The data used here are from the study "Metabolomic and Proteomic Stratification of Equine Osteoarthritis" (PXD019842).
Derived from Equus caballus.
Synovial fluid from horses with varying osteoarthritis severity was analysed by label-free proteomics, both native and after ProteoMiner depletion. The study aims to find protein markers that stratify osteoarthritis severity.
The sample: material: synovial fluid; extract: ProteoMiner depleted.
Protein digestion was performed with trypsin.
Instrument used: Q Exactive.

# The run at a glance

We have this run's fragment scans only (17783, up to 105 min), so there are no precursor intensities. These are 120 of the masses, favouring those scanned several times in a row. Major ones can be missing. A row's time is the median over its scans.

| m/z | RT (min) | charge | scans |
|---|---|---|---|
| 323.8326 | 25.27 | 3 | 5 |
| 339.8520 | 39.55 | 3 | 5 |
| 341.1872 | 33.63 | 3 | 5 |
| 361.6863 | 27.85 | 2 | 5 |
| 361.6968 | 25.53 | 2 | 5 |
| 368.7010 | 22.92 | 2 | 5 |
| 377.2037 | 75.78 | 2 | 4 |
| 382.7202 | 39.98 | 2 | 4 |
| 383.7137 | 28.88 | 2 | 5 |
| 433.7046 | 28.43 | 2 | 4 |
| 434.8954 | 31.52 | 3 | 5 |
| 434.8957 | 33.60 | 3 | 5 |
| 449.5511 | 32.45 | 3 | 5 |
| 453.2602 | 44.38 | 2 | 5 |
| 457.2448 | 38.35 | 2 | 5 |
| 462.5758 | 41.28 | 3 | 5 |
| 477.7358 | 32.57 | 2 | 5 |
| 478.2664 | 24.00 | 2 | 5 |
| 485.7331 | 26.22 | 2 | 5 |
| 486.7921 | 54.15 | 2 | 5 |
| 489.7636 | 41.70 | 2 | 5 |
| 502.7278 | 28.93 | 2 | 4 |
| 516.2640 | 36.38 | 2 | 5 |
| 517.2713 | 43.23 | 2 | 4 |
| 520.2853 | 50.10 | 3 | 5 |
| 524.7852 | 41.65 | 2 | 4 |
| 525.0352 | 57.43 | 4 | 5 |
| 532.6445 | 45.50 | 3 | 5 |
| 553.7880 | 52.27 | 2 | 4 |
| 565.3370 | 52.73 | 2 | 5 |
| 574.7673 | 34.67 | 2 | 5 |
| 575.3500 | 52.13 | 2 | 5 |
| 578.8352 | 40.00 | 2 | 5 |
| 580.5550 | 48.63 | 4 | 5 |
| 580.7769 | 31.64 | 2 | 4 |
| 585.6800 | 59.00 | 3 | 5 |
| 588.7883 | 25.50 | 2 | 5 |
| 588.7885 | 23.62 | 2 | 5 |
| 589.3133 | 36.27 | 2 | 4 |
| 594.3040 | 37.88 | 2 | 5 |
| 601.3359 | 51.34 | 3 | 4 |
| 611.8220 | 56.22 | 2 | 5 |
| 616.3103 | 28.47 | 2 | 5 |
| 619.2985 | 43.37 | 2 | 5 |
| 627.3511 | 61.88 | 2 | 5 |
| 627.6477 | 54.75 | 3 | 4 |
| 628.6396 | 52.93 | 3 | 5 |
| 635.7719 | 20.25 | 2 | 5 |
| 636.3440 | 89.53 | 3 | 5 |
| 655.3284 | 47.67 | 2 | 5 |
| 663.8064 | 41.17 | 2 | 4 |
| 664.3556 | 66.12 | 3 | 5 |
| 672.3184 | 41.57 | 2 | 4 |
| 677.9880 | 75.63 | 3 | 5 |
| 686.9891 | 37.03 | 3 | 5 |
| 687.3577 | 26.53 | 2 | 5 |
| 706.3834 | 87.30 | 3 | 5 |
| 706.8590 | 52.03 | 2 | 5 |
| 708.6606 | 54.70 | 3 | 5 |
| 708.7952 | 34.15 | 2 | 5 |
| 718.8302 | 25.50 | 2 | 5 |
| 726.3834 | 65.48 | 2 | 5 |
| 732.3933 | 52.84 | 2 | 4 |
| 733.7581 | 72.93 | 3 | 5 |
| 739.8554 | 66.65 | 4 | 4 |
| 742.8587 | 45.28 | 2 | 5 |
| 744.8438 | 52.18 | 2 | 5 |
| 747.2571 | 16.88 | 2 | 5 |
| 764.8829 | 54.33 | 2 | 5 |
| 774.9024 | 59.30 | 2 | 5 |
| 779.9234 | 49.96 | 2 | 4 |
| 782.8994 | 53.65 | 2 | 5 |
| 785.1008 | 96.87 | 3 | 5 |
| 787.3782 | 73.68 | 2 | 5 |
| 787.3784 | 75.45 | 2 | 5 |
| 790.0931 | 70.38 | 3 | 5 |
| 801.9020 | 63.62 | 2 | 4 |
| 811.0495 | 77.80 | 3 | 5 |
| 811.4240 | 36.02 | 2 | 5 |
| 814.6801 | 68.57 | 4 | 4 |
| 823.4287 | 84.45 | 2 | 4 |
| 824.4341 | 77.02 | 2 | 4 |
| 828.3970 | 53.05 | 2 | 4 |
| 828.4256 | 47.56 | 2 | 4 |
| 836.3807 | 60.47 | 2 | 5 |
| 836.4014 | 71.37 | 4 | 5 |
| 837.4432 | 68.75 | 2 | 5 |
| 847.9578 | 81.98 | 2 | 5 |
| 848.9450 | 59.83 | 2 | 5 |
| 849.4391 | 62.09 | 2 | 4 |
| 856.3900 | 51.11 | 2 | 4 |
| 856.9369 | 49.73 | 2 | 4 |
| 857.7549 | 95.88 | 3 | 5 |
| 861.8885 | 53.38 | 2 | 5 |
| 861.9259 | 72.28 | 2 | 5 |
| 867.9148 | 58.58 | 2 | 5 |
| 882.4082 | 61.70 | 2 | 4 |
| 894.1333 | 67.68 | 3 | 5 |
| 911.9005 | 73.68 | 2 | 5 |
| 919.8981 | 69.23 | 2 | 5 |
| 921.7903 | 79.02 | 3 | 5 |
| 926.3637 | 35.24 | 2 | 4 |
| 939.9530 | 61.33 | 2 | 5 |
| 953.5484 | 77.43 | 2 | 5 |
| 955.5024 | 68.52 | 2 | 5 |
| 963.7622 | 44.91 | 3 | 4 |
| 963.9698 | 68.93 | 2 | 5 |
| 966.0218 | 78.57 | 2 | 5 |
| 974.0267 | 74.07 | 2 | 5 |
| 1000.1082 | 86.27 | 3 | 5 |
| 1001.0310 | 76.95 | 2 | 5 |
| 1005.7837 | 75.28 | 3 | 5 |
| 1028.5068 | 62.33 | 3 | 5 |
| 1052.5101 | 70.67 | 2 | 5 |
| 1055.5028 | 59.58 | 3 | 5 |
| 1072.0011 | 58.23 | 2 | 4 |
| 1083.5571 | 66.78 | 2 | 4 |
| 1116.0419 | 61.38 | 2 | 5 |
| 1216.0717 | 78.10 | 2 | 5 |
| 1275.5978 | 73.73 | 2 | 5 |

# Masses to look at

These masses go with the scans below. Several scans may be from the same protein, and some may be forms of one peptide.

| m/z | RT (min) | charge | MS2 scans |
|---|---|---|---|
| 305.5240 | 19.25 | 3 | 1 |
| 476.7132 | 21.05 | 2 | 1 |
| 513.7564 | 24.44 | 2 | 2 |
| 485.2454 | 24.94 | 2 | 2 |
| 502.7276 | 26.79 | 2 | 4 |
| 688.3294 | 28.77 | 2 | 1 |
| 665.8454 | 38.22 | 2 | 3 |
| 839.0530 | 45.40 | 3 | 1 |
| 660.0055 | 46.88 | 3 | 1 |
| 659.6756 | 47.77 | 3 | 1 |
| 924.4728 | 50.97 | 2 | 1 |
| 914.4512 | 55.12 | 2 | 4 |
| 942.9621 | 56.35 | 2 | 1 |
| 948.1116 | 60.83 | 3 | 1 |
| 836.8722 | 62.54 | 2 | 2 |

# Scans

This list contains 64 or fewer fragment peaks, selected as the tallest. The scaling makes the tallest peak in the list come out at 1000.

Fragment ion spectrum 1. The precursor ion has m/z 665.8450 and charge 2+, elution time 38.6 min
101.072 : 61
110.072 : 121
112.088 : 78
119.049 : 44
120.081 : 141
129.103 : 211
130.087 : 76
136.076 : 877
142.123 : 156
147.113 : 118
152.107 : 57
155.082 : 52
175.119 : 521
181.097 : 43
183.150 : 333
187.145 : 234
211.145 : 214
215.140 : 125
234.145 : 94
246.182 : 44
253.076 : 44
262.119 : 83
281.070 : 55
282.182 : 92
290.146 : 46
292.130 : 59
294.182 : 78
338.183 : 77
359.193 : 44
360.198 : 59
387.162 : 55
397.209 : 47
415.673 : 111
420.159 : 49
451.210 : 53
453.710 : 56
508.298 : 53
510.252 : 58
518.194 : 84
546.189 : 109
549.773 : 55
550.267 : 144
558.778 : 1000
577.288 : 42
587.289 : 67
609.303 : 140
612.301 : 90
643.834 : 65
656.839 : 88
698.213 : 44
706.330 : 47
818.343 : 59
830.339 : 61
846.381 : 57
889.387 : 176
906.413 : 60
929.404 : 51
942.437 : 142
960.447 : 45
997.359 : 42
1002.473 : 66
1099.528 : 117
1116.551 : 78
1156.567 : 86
Rank 1: LTPLAEEMRDR (confident)
Fragment matches:
558.778,y9^2
175.119,y1
183.150,internal-PL-28
187.145,a2
211.145,internal-PL
889.387,y7-17
550.267,y9-17^2
609.303,y10^2
215.140,b2
1099.528,y9-17
282.182,internal-PLA
656.839,precursor-18^2
1156.567,b10
294.182,b3-18
112.088,immonium R-17
1116.551,y9
1002.473,y8-17
906.413,y7
818.343,y6-17
510.252,y8^2
453.710,y7^2
549.773,y9-18^2
706.330,y5
290.146,y2
577.288,y4

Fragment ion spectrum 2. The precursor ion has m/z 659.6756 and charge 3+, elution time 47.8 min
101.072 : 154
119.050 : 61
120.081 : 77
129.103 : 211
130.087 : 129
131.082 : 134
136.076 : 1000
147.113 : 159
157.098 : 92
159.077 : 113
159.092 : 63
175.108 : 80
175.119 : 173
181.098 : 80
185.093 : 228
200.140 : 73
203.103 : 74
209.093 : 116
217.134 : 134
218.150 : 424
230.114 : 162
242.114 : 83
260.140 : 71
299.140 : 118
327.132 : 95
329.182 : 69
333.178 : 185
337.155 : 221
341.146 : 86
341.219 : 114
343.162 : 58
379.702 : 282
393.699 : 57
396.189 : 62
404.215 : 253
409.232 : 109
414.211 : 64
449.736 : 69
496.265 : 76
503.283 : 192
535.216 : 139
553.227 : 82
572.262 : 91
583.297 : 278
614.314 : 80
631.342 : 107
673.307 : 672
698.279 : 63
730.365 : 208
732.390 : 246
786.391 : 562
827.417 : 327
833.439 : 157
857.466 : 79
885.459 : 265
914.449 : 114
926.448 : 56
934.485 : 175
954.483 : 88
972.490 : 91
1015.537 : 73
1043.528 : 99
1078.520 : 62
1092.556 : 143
Rank 1: TWRNDLVSATTTQVADAK (confident)
Fragment matches:
673.307,b5
786.391,b6
218.150,y2
885.459,b7
404.215,y4
732.390,y7
185.093,internal-TT-18
337.155,b5^2
129.103,y1-18
503.283,y5
333.178,y3
934.485,y9
230.114,internal-TQ
147.113,y1
833.439,y8
101.072,immonium Q
1092.556,y11
131.082,internal-SA-28
130.087,y1-17
159.077,internal-SA
631.342,y6
1043.528,b9
572.262,internal-WRND
972.490,b8
954.483,b8-18
175.108,internal-TT-28
614.314,y6-17
857.466,a7
203.103,internal-TT
200.140,y2-18
1015.537,a9
260.140,a2
329.182,internal-TQV
159.092,immonium W
343.162,internal-NDL
393.699,b6^2
Another precursor seems to contribute: EPQDTYYYSPFSSPHR [z=3] - y1 175.119, y3 409.232, y4 496.265, y5 583.297, y6 730.365, y7 827.417, y8 914.449

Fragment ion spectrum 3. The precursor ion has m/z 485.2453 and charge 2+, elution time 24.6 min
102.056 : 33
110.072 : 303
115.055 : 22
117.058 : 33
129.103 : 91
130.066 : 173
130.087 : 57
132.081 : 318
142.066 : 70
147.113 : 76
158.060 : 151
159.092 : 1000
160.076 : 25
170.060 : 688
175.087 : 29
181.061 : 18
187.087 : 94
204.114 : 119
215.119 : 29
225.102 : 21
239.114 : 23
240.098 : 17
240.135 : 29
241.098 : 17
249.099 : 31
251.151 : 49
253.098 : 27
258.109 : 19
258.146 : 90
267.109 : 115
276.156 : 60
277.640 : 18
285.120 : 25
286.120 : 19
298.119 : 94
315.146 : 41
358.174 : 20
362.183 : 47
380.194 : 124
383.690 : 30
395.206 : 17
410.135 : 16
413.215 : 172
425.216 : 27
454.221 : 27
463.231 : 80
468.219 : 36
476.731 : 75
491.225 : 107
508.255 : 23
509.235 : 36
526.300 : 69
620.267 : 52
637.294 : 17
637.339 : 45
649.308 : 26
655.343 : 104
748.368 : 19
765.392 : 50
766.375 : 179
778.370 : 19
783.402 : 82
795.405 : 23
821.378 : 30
Rank 1: WQELHEK (confident)
Fragment matches:
159.092,immonium W
110.072,immonium H
766.375,y6-17
413.215,y3
380.194,internal-ELH
267.109,internal-HE
655.343,y5
298.119,b2-17
129.103,y1-18
258.146,y2-18
783.402,y6
147.113,y1
476.731,precursor-17^2
526.300,y4
276.156,y2
130.087,y1-17
765.392,y6-18
251.151,internal-LH
362.183,internal-ELH-18
315.146,b2
509.235,internal-ELHE
102.056,immonium E
249.099,internal-HE-18
383.690,y6-17^2
508.255,internal-QELH
239.114,internal-HE-28
258.109,internal-QE
395.206,y3-18
240.098,internal-QE-18

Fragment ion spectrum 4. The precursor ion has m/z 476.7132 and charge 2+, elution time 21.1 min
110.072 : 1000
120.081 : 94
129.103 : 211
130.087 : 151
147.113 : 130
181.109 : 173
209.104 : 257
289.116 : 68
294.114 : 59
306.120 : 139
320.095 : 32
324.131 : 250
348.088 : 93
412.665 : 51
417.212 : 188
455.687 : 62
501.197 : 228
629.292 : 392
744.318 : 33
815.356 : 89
Rank 1: HADPDFTK with a sodium ion in place of a proton (+21.982 Da); the site is not settled (fairly confident)
Fragment matches:
110.072,immonium H
629.292,y5
209.104,b2
324.131,b3
129.103,y1-18
181.109,a2
130.087,y1-17
306.120,b3-18
147.113,y1
120.081,immonium F
815.356,y7
744.318,y6

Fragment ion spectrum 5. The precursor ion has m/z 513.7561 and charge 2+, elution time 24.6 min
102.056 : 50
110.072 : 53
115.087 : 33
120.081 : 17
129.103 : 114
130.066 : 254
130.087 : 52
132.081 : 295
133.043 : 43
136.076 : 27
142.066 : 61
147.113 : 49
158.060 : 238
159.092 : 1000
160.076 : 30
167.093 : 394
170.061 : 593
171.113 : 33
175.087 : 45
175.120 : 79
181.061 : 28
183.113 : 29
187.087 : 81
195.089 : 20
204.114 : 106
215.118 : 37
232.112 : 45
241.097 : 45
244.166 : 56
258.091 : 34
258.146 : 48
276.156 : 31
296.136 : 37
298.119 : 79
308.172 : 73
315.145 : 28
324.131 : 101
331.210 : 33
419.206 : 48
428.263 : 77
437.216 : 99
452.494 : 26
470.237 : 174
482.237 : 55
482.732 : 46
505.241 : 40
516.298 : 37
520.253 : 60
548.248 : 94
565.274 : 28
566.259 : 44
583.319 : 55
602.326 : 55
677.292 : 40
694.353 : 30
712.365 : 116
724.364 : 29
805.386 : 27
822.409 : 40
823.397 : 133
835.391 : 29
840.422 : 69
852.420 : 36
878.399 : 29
Compared with scan 3, the neutral mass is about 57.02 Da heavier. Recurring here: that scan's b2, y1 and y2. Shifted by that mass: that scan's y3 to 470.237, y4 to 583.319, y5 to 712.365, y6 to 840.422.
Rank 1: WQELH[+57.0215]EK (leaning)
Fragment matches:
159.092,immonium W
470.237,y3
823.397,y6-17
712.365,y5
129.103,y1-18
437.216,internal-ELH[+57.0215]
298.119,b2-17
840.422,y6
583.319,y4
110.072,immonium H
130.087,y1-17
102.056,immonium E
147.113,y1
258.146,y2-18
419.206,internal-ELH[+57.0215]-18
566.259,internal-ELH[+57.0215]E
822.409,y6-18
505.241,precursor-17^2
276.156,y2
694.353,y5-18
565.274,internal-QELH[+57.0215]
315.145,b2

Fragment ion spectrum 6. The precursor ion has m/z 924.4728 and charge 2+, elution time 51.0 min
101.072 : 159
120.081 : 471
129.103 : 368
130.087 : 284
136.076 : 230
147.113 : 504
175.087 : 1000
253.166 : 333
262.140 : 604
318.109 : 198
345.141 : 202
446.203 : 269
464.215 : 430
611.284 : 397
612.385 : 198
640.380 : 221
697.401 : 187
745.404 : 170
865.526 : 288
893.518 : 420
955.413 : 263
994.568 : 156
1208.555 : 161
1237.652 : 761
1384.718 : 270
Rank 1: LREQLGPVTQDFW[+15.9949]DK (fairly confident)
Fragment matches:
1237.652,b11
262.140,y2
147.113,y1
120.081,immonium F
464.215,y3
893.518,b8
611.284,y4
129.103,y1-18
253.166,b2-17
865.526,a8
130.087,y1-17
1384.718,b12
446.203,y3-18
955.413,y7
640.380,b5
345.141,internal-TQD
318.109,internal-W[+15.9949]D
612.385,a5
697.401,b6
1208.555,y10
101.072,immonium Q
994.568,b9

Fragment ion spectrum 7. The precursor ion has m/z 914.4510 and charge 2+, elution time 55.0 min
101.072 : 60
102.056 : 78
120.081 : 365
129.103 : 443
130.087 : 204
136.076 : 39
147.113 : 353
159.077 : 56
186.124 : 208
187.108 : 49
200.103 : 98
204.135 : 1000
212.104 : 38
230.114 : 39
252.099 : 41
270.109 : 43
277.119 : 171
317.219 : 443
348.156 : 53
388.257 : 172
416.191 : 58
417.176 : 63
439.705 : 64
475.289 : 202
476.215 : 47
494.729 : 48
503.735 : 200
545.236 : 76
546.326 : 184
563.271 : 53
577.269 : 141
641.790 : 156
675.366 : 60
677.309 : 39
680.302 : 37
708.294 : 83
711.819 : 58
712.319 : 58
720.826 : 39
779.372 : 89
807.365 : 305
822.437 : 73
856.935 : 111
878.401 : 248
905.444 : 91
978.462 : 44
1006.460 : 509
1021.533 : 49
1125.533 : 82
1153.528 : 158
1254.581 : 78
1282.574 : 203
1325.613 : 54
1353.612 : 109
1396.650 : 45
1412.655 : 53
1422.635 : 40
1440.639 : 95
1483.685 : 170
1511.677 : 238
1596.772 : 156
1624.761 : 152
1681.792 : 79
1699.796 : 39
Rank 1: DSGREYVAQFEASALGK (confident)
Fragment matches:
204.135,y2
1006.460,b9
129.103,y1-18
317.219,y3
120.081,immonium F
147.113,y1
807.365,b7
878.401,b8
1511.677,b14
186.124,y2-18
130.087,y1-17
1282.574,b11
475.289,y5
503.735,b9^2
546.326,y6
388.257,y4
277.119,internal-FE
1483.685,a14
1153.528,b10
641.790,b11^2
1596.772,a15
1624.761,b15
577.269,b10^2
856.935,y16^2
1353.612,b12
200.103,internal-AQ
1440.639,b13
905.444,precursor-18^2
779.372,a7
708.294,b6
1125.533,a10
1681.792,b16
1254.581,a11
102.056,immonium E
545.236,b5
822.437,y8
439.705,b8^2
675.366,y7
101.072,immonium Q
712.319,b13-18^2 13C
416.191,b4
711.819,b13-18^2
159.077,internal-AS
1325.613,a12
348.156,internal-FEA
1412.655,a13
187.108,y2-17
1021.533,y10
494.729,b9-18^2
476.215,internal-AQFE
978.462,a9
1422.635,b13-18
677.309,b12^2
720.826,b13^2
136.076,immonium Y
230.114,internal-ASA
212.104,internal-ASA-18
680.302,a6

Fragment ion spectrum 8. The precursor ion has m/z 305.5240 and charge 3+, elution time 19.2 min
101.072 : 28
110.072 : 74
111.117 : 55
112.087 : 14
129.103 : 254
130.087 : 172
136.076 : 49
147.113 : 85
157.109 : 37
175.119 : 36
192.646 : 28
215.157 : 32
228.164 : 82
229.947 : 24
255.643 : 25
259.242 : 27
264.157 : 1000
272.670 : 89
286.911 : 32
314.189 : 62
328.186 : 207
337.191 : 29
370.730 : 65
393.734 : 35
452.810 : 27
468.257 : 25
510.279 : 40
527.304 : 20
Rank 1: RRVDQLK (fairly confident)
Fragment matches:
264.157,b4^2
129.103,y1-18
328.186,b5^2
130.087,y1-17
147.113,y1
510.279,b4-17
157.109,b2^2
101.072,immonium Q
255.643,b4-17^2
527.304,b4
112.087,immonium R-17

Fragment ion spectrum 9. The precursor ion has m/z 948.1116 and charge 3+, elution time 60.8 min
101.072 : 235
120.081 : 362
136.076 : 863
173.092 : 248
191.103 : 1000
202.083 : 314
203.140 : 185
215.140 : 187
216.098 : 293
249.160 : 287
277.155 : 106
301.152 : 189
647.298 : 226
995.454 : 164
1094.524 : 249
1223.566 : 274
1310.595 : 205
Rank 1: NSVNELSHNVESISQSSSSNFQYITA (fairly confident)
Fragment matches:
191.103,y2
136.076,immonium Y
120.081,immonium F
202.083,b2
216.098,internal-SQ
249.160,internal-YI-28
1223.566,b11
1094.524,b10
173.092,y2-18
101.072,immonium Q
1310.595,b12
301.152,b3
215.140,internal-IT
995.454,b9
277.155,internal-YI

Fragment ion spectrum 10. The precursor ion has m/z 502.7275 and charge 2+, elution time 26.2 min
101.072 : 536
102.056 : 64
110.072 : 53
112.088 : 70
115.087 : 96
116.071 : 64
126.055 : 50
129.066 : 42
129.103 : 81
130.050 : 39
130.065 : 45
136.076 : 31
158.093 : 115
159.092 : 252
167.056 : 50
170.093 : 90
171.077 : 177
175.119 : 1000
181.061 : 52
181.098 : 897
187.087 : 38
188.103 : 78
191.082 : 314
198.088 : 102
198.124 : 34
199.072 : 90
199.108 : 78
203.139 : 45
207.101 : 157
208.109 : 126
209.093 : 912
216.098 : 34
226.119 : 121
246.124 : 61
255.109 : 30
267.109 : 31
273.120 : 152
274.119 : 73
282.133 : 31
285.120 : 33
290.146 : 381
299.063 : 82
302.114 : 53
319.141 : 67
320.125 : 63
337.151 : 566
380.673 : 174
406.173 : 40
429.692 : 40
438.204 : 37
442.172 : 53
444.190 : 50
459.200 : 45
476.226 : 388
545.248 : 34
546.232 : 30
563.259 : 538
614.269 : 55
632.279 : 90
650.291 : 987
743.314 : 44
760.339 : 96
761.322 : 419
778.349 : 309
Rank 1: EPQSSWDR (confident)
Fragment matches:
175.119,y1
650.291,y5
209.093,b2-18
337.151,b3-18
563.259,y4
101.072,immonium Q
761.322,y6-17
476.226,y3
290.146,y2
778.349,y6
159.092,immonium W
380.673,y6-18^2
273.120,y2-17
226.119,internal-PQ
158.093,y1-17
198.088,internal-QS-18
760.339,y6-18
632.279,y5-18
188.103,internal-QS-28
199.108,a2
274.119,internal-SW
112.088,immonium R-17
102.056,a1
246.124,internal-SW-28
302.114,internal-WD
459.200,y3-17
429.692,y7-17^2
438.204,y7^2
545.248,y4-18
216.098,internal-QS
198.124,internal-PQ-28
282.133,y4^2
546.232,y4-17

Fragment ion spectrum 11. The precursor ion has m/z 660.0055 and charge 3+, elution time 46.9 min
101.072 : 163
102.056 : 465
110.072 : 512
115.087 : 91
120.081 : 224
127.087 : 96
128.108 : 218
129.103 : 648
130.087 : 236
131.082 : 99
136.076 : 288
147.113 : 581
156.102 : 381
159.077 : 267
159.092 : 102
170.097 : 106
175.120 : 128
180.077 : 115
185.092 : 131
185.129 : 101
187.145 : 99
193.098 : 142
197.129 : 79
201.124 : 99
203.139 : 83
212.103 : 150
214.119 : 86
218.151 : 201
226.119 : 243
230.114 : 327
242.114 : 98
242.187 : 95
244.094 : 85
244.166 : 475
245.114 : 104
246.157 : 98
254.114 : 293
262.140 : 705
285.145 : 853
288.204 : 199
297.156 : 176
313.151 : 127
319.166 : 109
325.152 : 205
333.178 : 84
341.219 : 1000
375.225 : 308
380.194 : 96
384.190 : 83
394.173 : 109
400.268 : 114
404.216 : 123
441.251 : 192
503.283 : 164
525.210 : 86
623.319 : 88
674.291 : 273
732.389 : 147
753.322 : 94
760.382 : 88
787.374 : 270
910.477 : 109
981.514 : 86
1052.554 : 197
Against scan 2, the neutral mass is about 0.99 Da heavier. The peaks in common include scan 2's y1, y2, y3, y4, y5 and y7. Moved by the same mass: scan 2's b5 to 674.291, b6 to 787.374.
Rank 1: TWRN[+0.9840]DLVSATTTQVADAK (leaning); TWR[+0.9840]NDLVSATTTQVADAK (doubtful)
The doubt is over which residue is modified.
Fragment matches, taking the likeliest candidate:
129.103,y1-18
147.113,y1
674.291,b5
787.374,b6
130.087,y1-17
218.151,y2
503.283,y5
101.072,immonium Q
732.389,y7
404.216,y4
159.092,immonium W
201.124,y2-17
333.178,y3

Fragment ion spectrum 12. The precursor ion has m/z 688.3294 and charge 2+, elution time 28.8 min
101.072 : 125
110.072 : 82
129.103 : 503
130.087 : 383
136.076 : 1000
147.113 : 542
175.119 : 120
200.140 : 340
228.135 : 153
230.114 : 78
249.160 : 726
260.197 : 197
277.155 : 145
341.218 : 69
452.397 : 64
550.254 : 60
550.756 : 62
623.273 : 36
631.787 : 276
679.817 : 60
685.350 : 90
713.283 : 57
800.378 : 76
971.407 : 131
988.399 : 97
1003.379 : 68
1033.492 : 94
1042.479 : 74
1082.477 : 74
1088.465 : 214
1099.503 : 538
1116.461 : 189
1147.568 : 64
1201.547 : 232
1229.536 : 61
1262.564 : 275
Rank 1: IYGNQDTSSQLK with a sodium ion in place of a proton (+21.982 Da); the site is not settled (fairly confident)
Fragment matches:
136.076,immonium Y
249.160,a2
147.113,y1
1099.503,y10
129.103,y1-18
130.087,y1-17
631.787,y11^2
1262.564,y11
1201.547,a11
1088.465,a10
260.197,y2
1116.461,b10
277.155,b2
101.072,immonium Q
988.399,b9
800.378,y7
1082.477,y10-17
1042.479,y9
550.756,y10^2 13C
1229.536,b11
679.817,precursor-17^2
550.254,y10^2
713.283,b6
623.273,y11-17^2

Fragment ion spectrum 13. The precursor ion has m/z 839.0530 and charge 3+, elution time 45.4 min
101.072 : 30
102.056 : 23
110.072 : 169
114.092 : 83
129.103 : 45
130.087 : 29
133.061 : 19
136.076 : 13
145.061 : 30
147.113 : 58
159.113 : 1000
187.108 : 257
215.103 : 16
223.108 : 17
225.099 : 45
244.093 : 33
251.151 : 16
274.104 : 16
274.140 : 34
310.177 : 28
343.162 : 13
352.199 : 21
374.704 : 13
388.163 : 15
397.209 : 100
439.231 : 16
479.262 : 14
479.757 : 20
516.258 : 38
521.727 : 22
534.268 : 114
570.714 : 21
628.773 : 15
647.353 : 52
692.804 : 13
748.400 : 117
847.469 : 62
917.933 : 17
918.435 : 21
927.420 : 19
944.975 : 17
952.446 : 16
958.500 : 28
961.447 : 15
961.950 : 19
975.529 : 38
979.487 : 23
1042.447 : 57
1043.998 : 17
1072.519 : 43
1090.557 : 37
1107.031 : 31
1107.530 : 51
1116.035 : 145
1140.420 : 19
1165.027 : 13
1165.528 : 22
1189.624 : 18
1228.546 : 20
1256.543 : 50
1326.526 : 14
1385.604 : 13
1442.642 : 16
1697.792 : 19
Rank 1: SVSGES[+79.9663]GERLEDVDQVTLHSYK (confident)
Fragment matches:
159.113,a2
187.108,b2
110.072,immonium H
1116.035,y20-98^2
748.400,y6
534.268,y4
397.209,y3
847.469,y7
147.113,y1
647.353,y5
225.099,internal-HS
129.103,y1-18
1072.519,y19-98^2
975.529,y8
516.258,y4-18
1090.557,y9
274.140,b3
244.093,internal-DQ
145.061,internal-SG
101.072,immonium Q
130.087,y1-17
958.500,y8-17
310.177,y2
102.056,immonium E
979.487,y17-98^2
1165.528,y20^2 13C
352.199,internal-TLH
479.757,y8-17^2
1228.546,b12-98
1189.624,y10
944.975,y16^2
274.104,internal-SGE
251.151,internal-LH
439.231,internal-TLHS
215.103,internal-DV
1442.642,b14-98
388.163,internal-HSY
479.262,y8-18^2
1326.526,b12
374.704,y6^2
343.162,internal-VDQ
136.076,immonium Y
1165.027,y20^2

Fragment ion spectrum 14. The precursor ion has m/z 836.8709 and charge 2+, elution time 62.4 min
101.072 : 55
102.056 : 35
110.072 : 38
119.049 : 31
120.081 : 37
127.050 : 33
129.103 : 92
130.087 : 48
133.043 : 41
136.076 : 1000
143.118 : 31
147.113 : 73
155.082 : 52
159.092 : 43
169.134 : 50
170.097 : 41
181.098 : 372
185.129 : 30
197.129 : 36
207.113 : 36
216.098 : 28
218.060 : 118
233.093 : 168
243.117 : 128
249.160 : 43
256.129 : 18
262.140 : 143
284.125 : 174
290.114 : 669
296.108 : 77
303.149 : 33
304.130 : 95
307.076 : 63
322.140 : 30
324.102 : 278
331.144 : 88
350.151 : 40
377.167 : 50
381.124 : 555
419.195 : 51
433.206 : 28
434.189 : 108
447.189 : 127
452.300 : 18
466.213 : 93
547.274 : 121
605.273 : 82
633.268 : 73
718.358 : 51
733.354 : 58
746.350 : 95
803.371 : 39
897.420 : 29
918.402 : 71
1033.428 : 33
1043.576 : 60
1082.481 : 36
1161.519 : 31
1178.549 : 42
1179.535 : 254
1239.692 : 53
Rank 1: YC[+57.0215]GLPGEYWLGN[+0.9840]DK (confident)
Fragment matches:
136.076,immonium Y
381.124,b3
324.102,b2
1179.535,y10
284.125,internal-PGE
262.140,y2
447.189,internal-PGEY
547.274,y5
218.060,internal-C[+57.0215]G
434.189,y4
746.350,internal-PGEYWL
129.103,y1-18
331.144,internal-C[+57.0215]GL
296.108,a2
633.268,internal-PGEYW
147.113,y1
733.354,y6
155.082,internal-PG
377.167,y3
130.087,y1-17
159.092,immonium W
133.043,immonium C(cam)
350.151,internal-YW
1082.481,y9
102.056,immonium E
1161.519,y10-18

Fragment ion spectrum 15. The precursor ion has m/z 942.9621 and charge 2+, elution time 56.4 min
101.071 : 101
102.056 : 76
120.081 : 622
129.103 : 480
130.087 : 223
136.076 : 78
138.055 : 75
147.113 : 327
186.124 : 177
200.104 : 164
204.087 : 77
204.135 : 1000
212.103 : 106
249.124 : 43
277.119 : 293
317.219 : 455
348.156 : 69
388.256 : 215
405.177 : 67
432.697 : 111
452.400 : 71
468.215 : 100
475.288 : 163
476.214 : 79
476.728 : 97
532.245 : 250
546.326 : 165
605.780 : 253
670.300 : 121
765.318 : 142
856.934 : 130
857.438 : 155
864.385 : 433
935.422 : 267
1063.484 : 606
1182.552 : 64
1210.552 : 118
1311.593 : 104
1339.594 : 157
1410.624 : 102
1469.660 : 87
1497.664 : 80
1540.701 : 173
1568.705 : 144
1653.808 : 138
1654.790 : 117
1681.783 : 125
Relative to scan 7, this peptide measures about 57.02 Da heavier. Recurring here: that scan's y1, y2, y3, y4, y5, y6 and y16^2. Moved by the same mass, divided by the ion's charge: that scan's b6 to 765.318, b7 to 864.385, b8 to 935.422, b8^2 to 468.215, b9 to 1063.484.
Rank 1: D[+57.0215]SGREYVAQFEASALGK (leaning); [+57.0215]-DSGREYVAQFEASALGK (doubtful)
The doubt is over which residue is modified.
Fragment matches, taking the likeliest candidate:
204.135,y2
120.081,immonium F
1063.484,b9
129.103,y1-18
317.219,y3
864.385,b7
147.113,y1
277.119,internal-FE
935.422,b8
605.780,b10^2
532.245,b9^2
130.087,y1-17
388.256,y4
186.124,y2-18
1540.701,a14
546.326,y6
200.104,internal-AQ
475.288,y5
1339.594,b11
857.438,y16^2 13C
1568.705,b14
765.318,b6
856.934,y16^2
1681.783,b15
670.300,b11^2
1210.552,b10
1311.593,a11
1410.624,b12
101.071,immonium Q
468.215,b8^2
1469.660,a13
1497.664,b13
476.214,internal-AQFE
136.076,immonium Y
102.056,immonium E
348.156,internal-FEA
405.177,internal-QFE
1182.552,a10
249.124,internal-FE-28

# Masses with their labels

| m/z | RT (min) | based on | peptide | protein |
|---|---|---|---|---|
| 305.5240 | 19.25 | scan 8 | RRVDQLK | KRT1 of Homo sapiens (or a close relative), a contaminant |
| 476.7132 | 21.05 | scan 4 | HADPDFTK, carrying a sodium ion in place of a proton (+21.982 Da) at an undetermined site | ITIH2 |
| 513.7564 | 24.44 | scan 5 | WQELH[+57.0215]EK (uncertain) | APOA1, if the peptide is right |
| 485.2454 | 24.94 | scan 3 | WQELHEK | APOA1 |
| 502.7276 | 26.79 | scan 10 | EPQSSWDR | APOA1 |
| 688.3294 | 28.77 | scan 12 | IYGNQDTSSQLK with a sodium ion in place of a proton (+21.982 Da) (unlocalised) | ITIH2 |
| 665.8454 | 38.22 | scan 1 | LTPLAEEMRDR | APOA1 |
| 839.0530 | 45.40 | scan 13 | SVSGES[+79.9663]GERLEDVDQVTLHSYK | ITIH2 |
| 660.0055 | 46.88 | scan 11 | TWRN[+0.9840]DLVSATTTQVADAK (site uncertain) | ITIH2 |
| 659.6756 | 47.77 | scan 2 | TWRNDLVSATTTQVADAK | ITIH2 |
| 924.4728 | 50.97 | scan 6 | LREQLGPVTQDFW[+15.9949]DK | APOA1 |
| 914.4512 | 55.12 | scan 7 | DSGREYVAQFEASALGK | APOA1 |
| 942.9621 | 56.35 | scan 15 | D[+57.0215]SGREYVAQFEASALGK (uncertain) | APOA1, if the peptide is right |
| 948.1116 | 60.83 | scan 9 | NSVNELSHNVESISQSSSSNFQYITA | FGB |
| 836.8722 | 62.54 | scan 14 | YC[+57.0215]GLPGEYWLGN[+0.9840]DK | FGB |

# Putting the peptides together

- Scans 1, 3, 6, 7 and 10: 5 peptides of Apolipoprotein A-I (APOA1, A0A9L0RR06). These scans cover residues 26-33, 47-63, 83-97 and 142-159 of its 251 residues. Scans 5 and 15 may belong here too.
- Scans 2, 4, 11, 12 and 13: 4 peptides of Inter-alpha-trypsin inhibitor heavy chain 2 (ITIH2, F7DAF6). These scans cover residues 55-76, 357-374, 476-487 and 574-581 of its 946 residues.
- Scans 9 and 14: 2 peptides of Fibrinogen beta chain (FGB, F6PH38). These scans cover residues 129-154 and 319-332 of its 495 residues.